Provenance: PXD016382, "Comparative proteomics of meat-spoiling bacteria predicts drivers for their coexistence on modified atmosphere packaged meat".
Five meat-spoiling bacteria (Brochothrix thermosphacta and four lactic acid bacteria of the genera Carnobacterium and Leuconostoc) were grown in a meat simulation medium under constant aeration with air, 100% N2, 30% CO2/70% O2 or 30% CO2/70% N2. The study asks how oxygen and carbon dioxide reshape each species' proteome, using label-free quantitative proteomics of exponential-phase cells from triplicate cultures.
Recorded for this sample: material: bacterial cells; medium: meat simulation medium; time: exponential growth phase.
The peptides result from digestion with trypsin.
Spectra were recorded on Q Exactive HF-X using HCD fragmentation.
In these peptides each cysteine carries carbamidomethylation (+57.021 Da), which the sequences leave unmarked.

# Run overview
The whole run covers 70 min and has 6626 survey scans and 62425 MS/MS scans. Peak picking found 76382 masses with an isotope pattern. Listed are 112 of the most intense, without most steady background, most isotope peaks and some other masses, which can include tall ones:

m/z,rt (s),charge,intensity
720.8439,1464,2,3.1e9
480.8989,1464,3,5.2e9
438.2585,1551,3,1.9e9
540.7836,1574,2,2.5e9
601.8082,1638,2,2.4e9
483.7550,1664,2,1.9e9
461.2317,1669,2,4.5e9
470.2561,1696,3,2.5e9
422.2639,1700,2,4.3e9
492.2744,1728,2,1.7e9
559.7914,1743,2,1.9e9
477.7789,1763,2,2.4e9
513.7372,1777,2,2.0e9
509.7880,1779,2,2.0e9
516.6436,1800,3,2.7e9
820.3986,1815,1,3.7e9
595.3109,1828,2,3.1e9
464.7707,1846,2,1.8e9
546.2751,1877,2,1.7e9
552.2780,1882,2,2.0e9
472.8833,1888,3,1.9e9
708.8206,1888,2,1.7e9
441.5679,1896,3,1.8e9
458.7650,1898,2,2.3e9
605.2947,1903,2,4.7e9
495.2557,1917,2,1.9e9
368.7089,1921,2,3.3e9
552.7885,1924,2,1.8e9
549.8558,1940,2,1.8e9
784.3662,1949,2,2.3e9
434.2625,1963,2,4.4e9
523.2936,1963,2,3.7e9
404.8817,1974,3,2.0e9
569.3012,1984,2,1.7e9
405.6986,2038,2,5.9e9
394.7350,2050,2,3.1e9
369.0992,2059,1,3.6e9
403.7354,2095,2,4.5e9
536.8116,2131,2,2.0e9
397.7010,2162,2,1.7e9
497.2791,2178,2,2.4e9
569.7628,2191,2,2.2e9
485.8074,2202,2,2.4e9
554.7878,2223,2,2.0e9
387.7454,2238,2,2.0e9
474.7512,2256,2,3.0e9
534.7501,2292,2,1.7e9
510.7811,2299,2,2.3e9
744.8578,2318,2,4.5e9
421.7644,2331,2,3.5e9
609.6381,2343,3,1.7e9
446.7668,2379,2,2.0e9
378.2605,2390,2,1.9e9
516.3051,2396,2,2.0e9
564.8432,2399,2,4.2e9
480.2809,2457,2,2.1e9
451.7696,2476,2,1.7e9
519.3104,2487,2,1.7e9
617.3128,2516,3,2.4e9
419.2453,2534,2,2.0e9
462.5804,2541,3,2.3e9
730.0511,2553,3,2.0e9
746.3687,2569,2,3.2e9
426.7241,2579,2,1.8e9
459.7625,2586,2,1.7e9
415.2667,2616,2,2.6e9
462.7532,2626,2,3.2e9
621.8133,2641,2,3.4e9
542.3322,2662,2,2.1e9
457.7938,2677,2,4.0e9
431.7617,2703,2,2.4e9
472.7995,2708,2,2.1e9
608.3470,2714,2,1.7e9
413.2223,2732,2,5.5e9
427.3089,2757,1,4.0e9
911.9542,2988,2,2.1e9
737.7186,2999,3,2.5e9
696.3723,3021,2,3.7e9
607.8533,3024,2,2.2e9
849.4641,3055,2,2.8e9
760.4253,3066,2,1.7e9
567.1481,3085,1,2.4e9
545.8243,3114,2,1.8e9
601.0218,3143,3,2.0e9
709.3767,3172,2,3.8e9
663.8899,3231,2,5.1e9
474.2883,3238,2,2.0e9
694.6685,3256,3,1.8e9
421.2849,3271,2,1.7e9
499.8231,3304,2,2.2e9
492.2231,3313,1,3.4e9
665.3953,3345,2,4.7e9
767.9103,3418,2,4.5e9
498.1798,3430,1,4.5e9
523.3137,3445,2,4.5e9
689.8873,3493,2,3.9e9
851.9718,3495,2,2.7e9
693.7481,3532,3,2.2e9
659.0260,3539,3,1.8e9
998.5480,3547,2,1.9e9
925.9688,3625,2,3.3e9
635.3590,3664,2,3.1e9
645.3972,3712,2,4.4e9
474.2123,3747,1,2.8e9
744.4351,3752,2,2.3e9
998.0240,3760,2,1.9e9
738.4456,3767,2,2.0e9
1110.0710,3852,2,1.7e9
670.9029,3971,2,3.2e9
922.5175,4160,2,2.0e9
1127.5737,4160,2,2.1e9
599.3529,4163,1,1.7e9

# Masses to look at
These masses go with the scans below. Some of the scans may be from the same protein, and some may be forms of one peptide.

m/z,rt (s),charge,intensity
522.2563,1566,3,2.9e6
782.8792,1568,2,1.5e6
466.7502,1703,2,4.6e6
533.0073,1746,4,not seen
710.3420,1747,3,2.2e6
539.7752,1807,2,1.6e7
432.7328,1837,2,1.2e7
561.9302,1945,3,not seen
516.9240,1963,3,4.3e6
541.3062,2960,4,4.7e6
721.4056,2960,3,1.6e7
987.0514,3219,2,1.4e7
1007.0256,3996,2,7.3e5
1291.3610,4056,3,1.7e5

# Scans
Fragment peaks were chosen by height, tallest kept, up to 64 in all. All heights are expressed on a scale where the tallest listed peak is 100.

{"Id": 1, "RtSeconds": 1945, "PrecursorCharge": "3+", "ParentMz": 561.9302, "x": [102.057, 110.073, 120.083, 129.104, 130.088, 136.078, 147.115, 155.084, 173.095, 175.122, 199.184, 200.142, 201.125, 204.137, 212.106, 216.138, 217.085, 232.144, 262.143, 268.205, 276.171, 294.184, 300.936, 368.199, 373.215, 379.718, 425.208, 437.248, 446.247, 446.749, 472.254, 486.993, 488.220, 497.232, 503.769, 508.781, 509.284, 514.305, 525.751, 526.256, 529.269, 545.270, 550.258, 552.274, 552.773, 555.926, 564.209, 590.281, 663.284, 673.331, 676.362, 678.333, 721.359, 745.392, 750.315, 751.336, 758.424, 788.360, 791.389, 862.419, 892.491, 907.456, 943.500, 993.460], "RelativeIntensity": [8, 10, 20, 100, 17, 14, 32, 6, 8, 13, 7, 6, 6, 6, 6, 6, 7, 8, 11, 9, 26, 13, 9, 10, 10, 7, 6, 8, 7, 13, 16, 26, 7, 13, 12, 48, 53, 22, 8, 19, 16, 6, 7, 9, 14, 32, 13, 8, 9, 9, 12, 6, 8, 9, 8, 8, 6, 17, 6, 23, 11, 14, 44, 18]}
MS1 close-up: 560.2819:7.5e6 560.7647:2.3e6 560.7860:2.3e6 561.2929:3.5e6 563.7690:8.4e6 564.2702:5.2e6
Assignments:
102.057	a1
110.073	immonium H
120.083	immonium F
129.104	y1-H2O
130.088	y1-NH3
136.078	immonium Y
147.115	y1
173.095	a2
262.143	y2
425.208	y3
497.232	b9-H2O^2
526.256	y4
555.926	parent-H2O^3
564.209	b5-H2O
663.284	b6-H2O
673.331	y5
750.315	b7-H2O
788.360	y6
Interpretation: EAEHDVSKDFTYDK (0.90)

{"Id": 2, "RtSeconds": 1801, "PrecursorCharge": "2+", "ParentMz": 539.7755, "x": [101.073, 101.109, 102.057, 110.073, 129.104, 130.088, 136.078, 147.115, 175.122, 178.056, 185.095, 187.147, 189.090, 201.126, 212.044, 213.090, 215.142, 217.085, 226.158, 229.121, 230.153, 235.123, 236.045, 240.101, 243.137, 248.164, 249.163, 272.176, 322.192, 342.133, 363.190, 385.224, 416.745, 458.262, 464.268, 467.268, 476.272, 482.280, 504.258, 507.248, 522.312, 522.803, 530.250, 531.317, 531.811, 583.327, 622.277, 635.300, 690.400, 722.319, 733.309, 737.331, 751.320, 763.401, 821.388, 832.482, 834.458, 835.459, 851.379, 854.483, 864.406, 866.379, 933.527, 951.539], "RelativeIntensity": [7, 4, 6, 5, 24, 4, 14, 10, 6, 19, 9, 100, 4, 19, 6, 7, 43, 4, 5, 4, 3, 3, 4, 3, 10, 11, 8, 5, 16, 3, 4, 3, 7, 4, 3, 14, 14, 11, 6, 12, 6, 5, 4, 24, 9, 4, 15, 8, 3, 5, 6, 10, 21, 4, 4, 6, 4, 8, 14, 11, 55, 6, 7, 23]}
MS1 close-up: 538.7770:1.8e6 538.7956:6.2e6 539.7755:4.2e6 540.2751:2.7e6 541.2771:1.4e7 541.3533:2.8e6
Assignments:
101.109	immonium K
102.057	immonium E
129.104	y1-H2O
130.088	y1-NH3
147.115	y1
187.147	a2
215.142	b2
363.190	y3
507.248	y5
622.277	y6
733.309	y7-H2O
751.320	y7
864.406	y8
Interpretation: TIIEDGSTDK (0.95)

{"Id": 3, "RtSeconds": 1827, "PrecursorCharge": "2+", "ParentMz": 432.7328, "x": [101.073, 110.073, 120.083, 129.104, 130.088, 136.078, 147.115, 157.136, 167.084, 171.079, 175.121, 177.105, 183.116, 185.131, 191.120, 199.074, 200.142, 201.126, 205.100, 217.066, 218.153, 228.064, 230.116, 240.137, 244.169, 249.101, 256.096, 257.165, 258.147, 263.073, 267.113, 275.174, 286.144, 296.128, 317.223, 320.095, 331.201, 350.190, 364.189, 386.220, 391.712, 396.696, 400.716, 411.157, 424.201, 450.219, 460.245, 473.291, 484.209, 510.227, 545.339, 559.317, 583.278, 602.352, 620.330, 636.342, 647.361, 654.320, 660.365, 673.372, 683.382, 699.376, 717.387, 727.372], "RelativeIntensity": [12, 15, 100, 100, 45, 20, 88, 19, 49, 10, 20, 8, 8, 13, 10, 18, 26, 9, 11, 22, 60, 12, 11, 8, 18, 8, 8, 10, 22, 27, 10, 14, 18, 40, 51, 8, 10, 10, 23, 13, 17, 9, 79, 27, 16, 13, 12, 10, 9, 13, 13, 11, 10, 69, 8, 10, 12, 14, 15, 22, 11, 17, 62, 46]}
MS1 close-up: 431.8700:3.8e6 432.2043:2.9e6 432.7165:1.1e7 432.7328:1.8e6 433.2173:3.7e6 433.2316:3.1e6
Assignments:
120.083	immonium F
129.104	y1-H2O
130.088	y1-NH3
147.115	y1
177.105	a2
205.100	b2
240.137	int GTV-H2O
244.169	y2
258.147	int GTV
331.201	y3
350.190	y7-H2O^2
460.245	y4
559.317	y5
660.365	y6
699.376	y7-H2O
717.387	y7
Interpretation: FGTVESPK (0.99)

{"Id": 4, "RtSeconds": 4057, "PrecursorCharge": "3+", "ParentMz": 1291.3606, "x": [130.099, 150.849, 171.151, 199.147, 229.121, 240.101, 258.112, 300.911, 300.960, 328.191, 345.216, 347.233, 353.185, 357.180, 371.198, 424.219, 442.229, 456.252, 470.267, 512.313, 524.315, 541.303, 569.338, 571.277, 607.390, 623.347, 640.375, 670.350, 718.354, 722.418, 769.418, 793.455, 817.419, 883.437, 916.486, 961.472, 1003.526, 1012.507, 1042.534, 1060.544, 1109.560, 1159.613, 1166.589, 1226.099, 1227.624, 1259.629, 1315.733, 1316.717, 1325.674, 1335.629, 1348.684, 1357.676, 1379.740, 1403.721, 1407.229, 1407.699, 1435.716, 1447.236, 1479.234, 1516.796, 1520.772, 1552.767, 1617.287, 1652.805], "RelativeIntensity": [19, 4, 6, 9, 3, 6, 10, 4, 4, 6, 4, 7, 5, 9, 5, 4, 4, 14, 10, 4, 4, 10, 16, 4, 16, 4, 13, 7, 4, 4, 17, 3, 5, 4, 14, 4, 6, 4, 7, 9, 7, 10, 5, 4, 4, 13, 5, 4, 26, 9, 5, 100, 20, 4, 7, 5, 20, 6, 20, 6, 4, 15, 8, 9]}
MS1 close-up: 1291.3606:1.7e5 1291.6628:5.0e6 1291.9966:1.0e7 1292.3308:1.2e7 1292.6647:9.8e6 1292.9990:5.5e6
Assignments: none
Interpretation: none found

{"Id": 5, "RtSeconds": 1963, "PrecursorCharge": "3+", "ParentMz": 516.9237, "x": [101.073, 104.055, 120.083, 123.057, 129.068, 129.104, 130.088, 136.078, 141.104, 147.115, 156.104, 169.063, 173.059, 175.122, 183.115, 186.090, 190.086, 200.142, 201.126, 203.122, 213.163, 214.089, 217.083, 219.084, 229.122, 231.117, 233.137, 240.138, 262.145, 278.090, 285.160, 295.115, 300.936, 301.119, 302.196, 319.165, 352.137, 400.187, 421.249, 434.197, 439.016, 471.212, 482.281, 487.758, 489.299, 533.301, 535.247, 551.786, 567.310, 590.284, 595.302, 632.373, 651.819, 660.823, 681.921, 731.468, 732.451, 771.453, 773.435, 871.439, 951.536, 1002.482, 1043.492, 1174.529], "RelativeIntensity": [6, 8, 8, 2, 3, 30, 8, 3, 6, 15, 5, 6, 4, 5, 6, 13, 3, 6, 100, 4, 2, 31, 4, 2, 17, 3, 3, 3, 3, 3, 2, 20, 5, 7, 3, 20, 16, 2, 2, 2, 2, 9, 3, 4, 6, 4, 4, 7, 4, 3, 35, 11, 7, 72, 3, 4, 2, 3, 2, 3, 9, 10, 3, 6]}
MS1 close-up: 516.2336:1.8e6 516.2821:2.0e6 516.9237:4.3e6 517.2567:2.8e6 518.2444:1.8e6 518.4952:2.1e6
Assignments:
101.073	immonium Q
104.055	immonium M
129.104	y1-H2O
130.088	y1-NH3
147.115	y1
201.126	a2
217.083	int TD
219.084	int MS
229.122	b2
262.145	y2
319.165	y3
434.197	y4
487.758	y9^2
535.247	y5
551.786	y10^2
595.302	y11^2
651.819	y12-H2O^2
660.823	y12^2
Interpretation: DIMSQSRPVTDGDK (0.90)
Probably co-isolated: DGQVVDVTAK [z=2] - b2 173.059, b3 301.119, b4 400.187, y5 533.301, y6 632.373

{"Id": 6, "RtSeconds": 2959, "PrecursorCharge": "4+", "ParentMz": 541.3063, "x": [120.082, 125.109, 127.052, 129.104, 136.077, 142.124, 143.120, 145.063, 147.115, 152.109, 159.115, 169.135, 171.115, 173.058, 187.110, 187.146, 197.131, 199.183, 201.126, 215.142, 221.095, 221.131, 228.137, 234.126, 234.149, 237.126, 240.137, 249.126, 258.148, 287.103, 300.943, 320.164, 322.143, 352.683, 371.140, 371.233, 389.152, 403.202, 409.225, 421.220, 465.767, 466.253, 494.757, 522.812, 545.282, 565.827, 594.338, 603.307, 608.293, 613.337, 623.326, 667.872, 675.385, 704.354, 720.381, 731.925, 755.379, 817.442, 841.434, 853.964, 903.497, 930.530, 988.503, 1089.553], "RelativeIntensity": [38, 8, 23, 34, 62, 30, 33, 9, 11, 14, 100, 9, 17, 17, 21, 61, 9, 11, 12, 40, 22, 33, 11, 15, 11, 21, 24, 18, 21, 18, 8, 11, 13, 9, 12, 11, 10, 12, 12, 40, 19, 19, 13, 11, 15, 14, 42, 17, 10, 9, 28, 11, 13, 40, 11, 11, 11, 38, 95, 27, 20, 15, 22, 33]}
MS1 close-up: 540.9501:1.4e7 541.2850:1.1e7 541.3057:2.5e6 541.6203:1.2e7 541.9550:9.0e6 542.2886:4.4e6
Assignments:
129.104	y1-H2O
136.077	immonium Y
147.115	y1
159.115	a2
187.110	b2
675.385	y12^2
731.925	y13^2
853.964	y15^2
903.497	y16^2
Interpretation: SVGLVDEIGYKEDAINALKK (0.90)
Probably co-isolated: GDNFGSLIITHYQR [z=3] - b2 173.058, b3 287.103, y4 603.307, y5 704.354, y6 817.442, y7 930.530

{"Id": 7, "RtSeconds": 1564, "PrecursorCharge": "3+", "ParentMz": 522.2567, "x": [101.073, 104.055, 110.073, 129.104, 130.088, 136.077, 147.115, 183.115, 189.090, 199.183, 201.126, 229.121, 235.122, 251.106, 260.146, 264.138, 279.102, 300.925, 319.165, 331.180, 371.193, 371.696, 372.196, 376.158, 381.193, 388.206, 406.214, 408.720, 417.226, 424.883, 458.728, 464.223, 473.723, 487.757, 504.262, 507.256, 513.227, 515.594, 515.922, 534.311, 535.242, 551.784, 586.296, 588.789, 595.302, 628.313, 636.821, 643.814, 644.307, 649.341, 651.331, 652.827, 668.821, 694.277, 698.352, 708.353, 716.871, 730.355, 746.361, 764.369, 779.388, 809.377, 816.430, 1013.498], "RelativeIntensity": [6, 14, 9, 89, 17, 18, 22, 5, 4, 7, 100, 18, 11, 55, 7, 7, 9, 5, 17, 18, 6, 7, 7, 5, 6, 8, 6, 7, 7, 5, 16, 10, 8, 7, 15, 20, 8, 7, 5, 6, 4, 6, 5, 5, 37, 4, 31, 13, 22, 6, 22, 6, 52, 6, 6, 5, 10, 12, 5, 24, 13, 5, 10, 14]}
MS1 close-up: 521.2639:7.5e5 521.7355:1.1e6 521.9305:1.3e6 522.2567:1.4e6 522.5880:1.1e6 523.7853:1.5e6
Relative to scan 5, this peptide measures about 16.00 Da heavier. Shared peaks include scan 5's b2, y1, y3, y5, y9^2, y10^2 and y11^2. Moved by the same mass, divided by the ion's charge: that scan's y12^2 to 668.821.
Assignments:
101.073	immonium Q
104.055	immonium M
129.104	y1-H2O
130.088	y1-NH3
147.115	y1
201.126	a2
229.121	b2
319.165	y3
376.158	b3
487.757	y9^2
535.242	y5
551.784	y10^2
586.296	y11-H2O^2
595.302	y11^2
636.821	y12-CH4SO^2
668.821	y12^2
Interpretation: DIM[Oxidation]SQSRPVTDGDK (0.99)

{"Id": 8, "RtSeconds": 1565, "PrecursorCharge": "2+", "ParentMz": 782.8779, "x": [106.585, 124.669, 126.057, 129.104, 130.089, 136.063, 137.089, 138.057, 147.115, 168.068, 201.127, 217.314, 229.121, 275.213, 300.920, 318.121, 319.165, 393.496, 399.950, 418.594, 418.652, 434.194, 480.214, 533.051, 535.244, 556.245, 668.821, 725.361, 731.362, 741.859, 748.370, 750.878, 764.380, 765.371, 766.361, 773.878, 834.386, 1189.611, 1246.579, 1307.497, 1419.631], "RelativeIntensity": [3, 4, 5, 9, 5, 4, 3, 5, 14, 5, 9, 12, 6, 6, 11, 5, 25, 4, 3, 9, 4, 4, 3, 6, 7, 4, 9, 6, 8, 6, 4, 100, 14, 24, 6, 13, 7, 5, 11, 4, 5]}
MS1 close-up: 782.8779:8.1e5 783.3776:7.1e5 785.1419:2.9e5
The same neutral mass as scan 7, in a different charge state and at about the same time. Shared peaks include scan 7's b2, y1, y3, y5 and y12^2.
Assignments:
129.104	y1-H2O
130.089	y1-NH3
147.115	y1
201.127	a2
229.121	b2
319.165	y3
434.194	y4
535.244	y5
668.821	y12^2
725.361	y13^2
731.362	y7
750.878	parent-CH4SO^2
773.878	parent-H2O^2
834.386	b7
1189.611	y11
1246.579	b11
Interpretation: DIM[Oxidation]SQSRPVTDGDK (0.99)

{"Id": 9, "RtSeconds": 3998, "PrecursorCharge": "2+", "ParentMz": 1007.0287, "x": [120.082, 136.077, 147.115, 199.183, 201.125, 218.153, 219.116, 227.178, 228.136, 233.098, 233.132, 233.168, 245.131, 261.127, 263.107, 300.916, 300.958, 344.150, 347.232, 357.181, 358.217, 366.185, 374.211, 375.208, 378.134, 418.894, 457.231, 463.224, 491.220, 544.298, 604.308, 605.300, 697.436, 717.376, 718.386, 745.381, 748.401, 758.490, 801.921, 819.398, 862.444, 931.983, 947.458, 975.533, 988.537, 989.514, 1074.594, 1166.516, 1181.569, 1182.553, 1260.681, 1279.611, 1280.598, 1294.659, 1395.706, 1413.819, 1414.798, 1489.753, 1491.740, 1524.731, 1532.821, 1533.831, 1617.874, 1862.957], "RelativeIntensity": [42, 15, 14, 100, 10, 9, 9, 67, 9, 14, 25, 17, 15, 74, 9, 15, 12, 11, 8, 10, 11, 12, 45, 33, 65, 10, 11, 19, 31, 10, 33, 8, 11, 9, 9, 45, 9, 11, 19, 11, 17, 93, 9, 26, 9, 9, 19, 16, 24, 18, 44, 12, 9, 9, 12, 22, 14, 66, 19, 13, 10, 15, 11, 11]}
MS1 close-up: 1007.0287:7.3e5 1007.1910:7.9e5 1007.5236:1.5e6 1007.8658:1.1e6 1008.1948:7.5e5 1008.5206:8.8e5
Assignments: none
Interpretation: no confident match

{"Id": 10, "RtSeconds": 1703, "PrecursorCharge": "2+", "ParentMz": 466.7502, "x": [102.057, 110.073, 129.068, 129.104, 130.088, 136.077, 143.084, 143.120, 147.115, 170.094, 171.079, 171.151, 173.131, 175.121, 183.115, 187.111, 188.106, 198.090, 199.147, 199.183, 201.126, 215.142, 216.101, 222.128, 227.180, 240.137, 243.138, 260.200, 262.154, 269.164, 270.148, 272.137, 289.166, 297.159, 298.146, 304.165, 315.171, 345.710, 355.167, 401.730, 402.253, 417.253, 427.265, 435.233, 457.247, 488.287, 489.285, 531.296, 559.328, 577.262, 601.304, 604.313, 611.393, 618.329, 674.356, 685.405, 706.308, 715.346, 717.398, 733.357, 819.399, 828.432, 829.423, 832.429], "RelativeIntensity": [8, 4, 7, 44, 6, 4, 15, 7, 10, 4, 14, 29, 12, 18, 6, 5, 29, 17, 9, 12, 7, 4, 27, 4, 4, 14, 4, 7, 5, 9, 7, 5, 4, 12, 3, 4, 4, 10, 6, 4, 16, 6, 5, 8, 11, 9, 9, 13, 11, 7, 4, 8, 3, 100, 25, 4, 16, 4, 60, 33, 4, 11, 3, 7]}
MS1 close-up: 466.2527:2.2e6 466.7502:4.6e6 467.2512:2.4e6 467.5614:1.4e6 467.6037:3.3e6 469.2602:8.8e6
Assignments:
102.057	immonium E
173.131	int TV-CO
175.121	y1
183.115	int TV-H2O
187.111	int VS
188.106	a2
198.090	b2-H2O
201.126	int TV
215.142	int EL-CO
216.101	b2
243.138	int EL
272.137	y2-NH3
289.166	y2
297.159	b3-H2O
298.146	b3-NH3
315.171	b3
402.253	y3
531.296	y4
601.304	y5-NH3
618.329	y5
717.398	y6
Interpretation: NTVSELNR (0.99)
Probably co-isolated: VVEDNLSR [z=2] - b2 199.147, y2 262.154, y4 489.285, y5 604.313, y6 733.357, y7 832.429

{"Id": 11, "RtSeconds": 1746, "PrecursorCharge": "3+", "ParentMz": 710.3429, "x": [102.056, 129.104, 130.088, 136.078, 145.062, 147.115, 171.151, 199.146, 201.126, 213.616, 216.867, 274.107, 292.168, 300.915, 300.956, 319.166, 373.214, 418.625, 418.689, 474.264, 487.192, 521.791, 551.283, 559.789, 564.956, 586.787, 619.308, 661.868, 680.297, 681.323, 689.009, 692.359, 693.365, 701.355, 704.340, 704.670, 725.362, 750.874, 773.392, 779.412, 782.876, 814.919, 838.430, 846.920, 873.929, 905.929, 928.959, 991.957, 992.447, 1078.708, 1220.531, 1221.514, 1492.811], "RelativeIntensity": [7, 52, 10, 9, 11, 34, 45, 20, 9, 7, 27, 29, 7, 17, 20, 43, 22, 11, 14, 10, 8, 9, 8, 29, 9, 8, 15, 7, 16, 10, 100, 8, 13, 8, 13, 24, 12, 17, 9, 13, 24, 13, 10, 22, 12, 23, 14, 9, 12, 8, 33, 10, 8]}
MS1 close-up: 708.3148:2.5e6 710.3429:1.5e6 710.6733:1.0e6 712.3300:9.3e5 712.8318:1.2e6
Against scan 8, the neutral mass is about 564.27 Da heavier. The peaks in common include scan 8's y1, y3 and y13^2.
Assignments:
102.056	immonium E
129.104	y1-H2O
130.088	y1-NH3
136.078	immonium Y
145.062	b2
147.115	y1
274.107	b3
319.166	y3
586.787	y11-NH3^2
619.308	y16^3
680.297	b6
689.009	parent-CH4SO^3
693.365	y13-CH4SO^2
704.340	parent-H2O^3
704.670	parent-NH3^3
725.362	y13^2
750.874	y14-CH4SO^2
782.876	y14^2
846.920	y15^2
905.929	b16^2
991.957	b18^2
Interpretation: SGEYKDIM[Oxidation]SQSRPVTDGDK (0.90)

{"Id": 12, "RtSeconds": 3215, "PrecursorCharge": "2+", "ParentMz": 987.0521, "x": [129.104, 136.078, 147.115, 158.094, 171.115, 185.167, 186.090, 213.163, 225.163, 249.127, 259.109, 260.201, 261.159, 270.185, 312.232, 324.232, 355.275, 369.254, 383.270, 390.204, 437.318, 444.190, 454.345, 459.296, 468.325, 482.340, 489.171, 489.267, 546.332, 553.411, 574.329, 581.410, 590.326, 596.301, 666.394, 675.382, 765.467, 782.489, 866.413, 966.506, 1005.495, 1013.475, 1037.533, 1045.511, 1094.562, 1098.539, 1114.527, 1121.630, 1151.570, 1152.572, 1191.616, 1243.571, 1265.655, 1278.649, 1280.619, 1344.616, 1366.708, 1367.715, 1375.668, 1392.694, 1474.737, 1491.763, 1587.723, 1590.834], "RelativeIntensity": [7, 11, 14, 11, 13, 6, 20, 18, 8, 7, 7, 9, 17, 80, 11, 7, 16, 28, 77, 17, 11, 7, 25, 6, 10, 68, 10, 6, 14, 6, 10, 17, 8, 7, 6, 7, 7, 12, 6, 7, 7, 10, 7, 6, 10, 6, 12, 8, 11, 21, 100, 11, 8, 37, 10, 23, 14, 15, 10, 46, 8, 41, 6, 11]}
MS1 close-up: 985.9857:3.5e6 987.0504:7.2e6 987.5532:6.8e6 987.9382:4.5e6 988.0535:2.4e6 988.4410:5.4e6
Assignments:
129.104	y1-H2O
147.115	y1
171.115	b2
185.167	int IV-CO
213.163	int IV
249.127	int TF
260.201	y2
270.185	b3
312.232	int VLV
355.275	a4
383.270	b4
454.345	a5
459.296	y4
482.340	b5
546.332	y5
553.411	a6
581.410	b6
675.382	y6
765.467	b8-NH3
782.489	b8
1037.533	y10
1094.562	y11
1191.616	y12
1278.649	y13
1375.668	y14-NH3
1392.694	y14
1474.737	y15-NH3
1491.763	y15
1590.834	y16
Interpretation: GIVLVVNSPGGGTFESAQIK (0.99)

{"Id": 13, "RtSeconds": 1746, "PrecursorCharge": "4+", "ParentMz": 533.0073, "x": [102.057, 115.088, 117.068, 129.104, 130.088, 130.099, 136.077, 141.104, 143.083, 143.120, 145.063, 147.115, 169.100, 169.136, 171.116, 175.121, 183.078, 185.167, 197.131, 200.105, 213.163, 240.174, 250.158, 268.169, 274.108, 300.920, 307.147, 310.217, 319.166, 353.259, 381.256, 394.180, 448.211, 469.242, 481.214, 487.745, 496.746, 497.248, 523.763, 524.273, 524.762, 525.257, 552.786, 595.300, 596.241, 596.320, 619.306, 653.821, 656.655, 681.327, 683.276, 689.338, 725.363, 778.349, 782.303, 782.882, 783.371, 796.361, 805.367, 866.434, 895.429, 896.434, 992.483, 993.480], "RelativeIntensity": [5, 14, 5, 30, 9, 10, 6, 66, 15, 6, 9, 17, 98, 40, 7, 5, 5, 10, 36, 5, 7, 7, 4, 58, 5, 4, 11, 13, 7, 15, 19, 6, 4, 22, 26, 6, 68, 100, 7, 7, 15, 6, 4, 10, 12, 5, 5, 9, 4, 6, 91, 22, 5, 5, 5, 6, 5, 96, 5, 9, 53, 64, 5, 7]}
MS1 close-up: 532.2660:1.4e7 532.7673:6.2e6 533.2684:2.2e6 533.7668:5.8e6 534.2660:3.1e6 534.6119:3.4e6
Same neutral mass as scan 11, in a different charge state and at about the same time. The peaks in common include scan 11's b2, b3, y1, y3, y13^2, y14^2 and y16^3.
Assignments:
102.057	immonium E
117.068	a2
129.104	y1-H2O
130.088	y1-NH3
136.077	immonium Y
145.063	b2
147.115	y1
274.108	b3
319.166	y3
595.300	y11^2
619.306	y16^3
681.327	y18^3
725.363	y13^2
782.882	y14^2
Interpretation: SGEYKDIM[Oxidation]SQSRPVTDGDK (0.90)

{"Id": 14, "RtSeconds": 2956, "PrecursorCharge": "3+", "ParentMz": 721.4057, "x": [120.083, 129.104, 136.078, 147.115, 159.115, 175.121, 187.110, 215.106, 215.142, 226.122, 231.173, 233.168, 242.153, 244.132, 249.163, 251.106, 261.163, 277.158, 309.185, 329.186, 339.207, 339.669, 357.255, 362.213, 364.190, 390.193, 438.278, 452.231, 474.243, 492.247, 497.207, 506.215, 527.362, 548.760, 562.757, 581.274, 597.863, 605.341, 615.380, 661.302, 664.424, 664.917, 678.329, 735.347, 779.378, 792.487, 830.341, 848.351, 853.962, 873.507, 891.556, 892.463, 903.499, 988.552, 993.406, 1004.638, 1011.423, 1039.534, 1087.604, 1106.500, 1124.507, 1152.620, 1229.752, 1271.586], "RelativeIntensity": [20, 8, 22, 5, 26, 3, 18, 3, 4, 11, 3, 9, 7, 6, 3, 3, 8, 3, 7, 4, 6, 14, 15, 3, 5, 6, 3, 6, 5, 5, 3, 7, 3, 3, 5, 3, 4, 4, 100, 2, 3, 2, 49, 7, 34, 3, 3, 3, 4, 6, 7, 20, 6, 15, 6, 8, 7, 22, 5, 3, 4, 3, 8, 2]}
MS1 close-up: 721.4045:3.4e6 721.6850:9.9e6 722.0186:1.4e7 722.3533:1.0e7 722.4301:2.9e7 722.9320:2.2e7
Same neutral mass as scan 6, at another charge and at about the same time. Recurring here: that scan's b2, y1, y15^2 and y16^2.
Assignments:
129.104	y1-H2O
136.078	immonium Y
147.115	y1
159.115	a2
187.110	b2
226.122	b3-H2O
244.132	b3
339.207	b4-H2O
438.278	b5-H2O
853.962	y15^2
903.499	y16^2
988.552	y18^2
Interpretation: SVGLVDEIGYKEDAINALKK (0.90)

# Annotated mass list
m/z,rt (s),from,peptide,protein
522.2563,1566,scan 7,DIM[Oxidation]SQSRPVTDGDK,sppA
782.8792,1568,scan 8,DIM[Oxidation]SQSRPVTDGDK,sppA
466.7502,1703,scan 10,NTVSELNR,sppA
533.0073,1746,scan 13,SGEYKDIM[Oxidation]SQSRPVTDGDK,sppA
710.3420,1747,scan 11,SGEYKDIM[Oxidation]SQSRPVTDGDK,sppA
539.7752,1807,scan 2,TIIEDGSTDK,sppA
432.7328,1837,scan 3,FGTVESPK,sppA
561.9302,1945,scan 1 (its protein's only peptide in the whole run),EAEHDVSKDFTYDK,DUF5067 domain-containing protein (A0AAW9KB41) (rests on one peptide)
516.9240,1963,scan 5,DIMSQSRPVTDGDK,sppA
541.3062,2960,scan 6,SVGLVDEIGYKEDAINALKK,sppA
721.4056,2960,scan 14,SVGLVDEIGYKEDAINALKK,sppA
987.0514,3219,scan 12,GIVLVVNSPGGGTFESAQIK,sppA
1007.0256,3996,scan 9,no label,-
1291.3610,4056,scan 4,no label,-

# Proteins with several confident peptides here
- Scans 2, 3, 5, 6, 7, 8, 10, 11, 12, 13 and 14: 7 peptides of Signal peptide peptidase SppA (sppA, A0AAW9K6V7). These scans cover residues 55-64, 109-128, 200-218, 263-282, 318-325 and 330-337 of its 345 residues.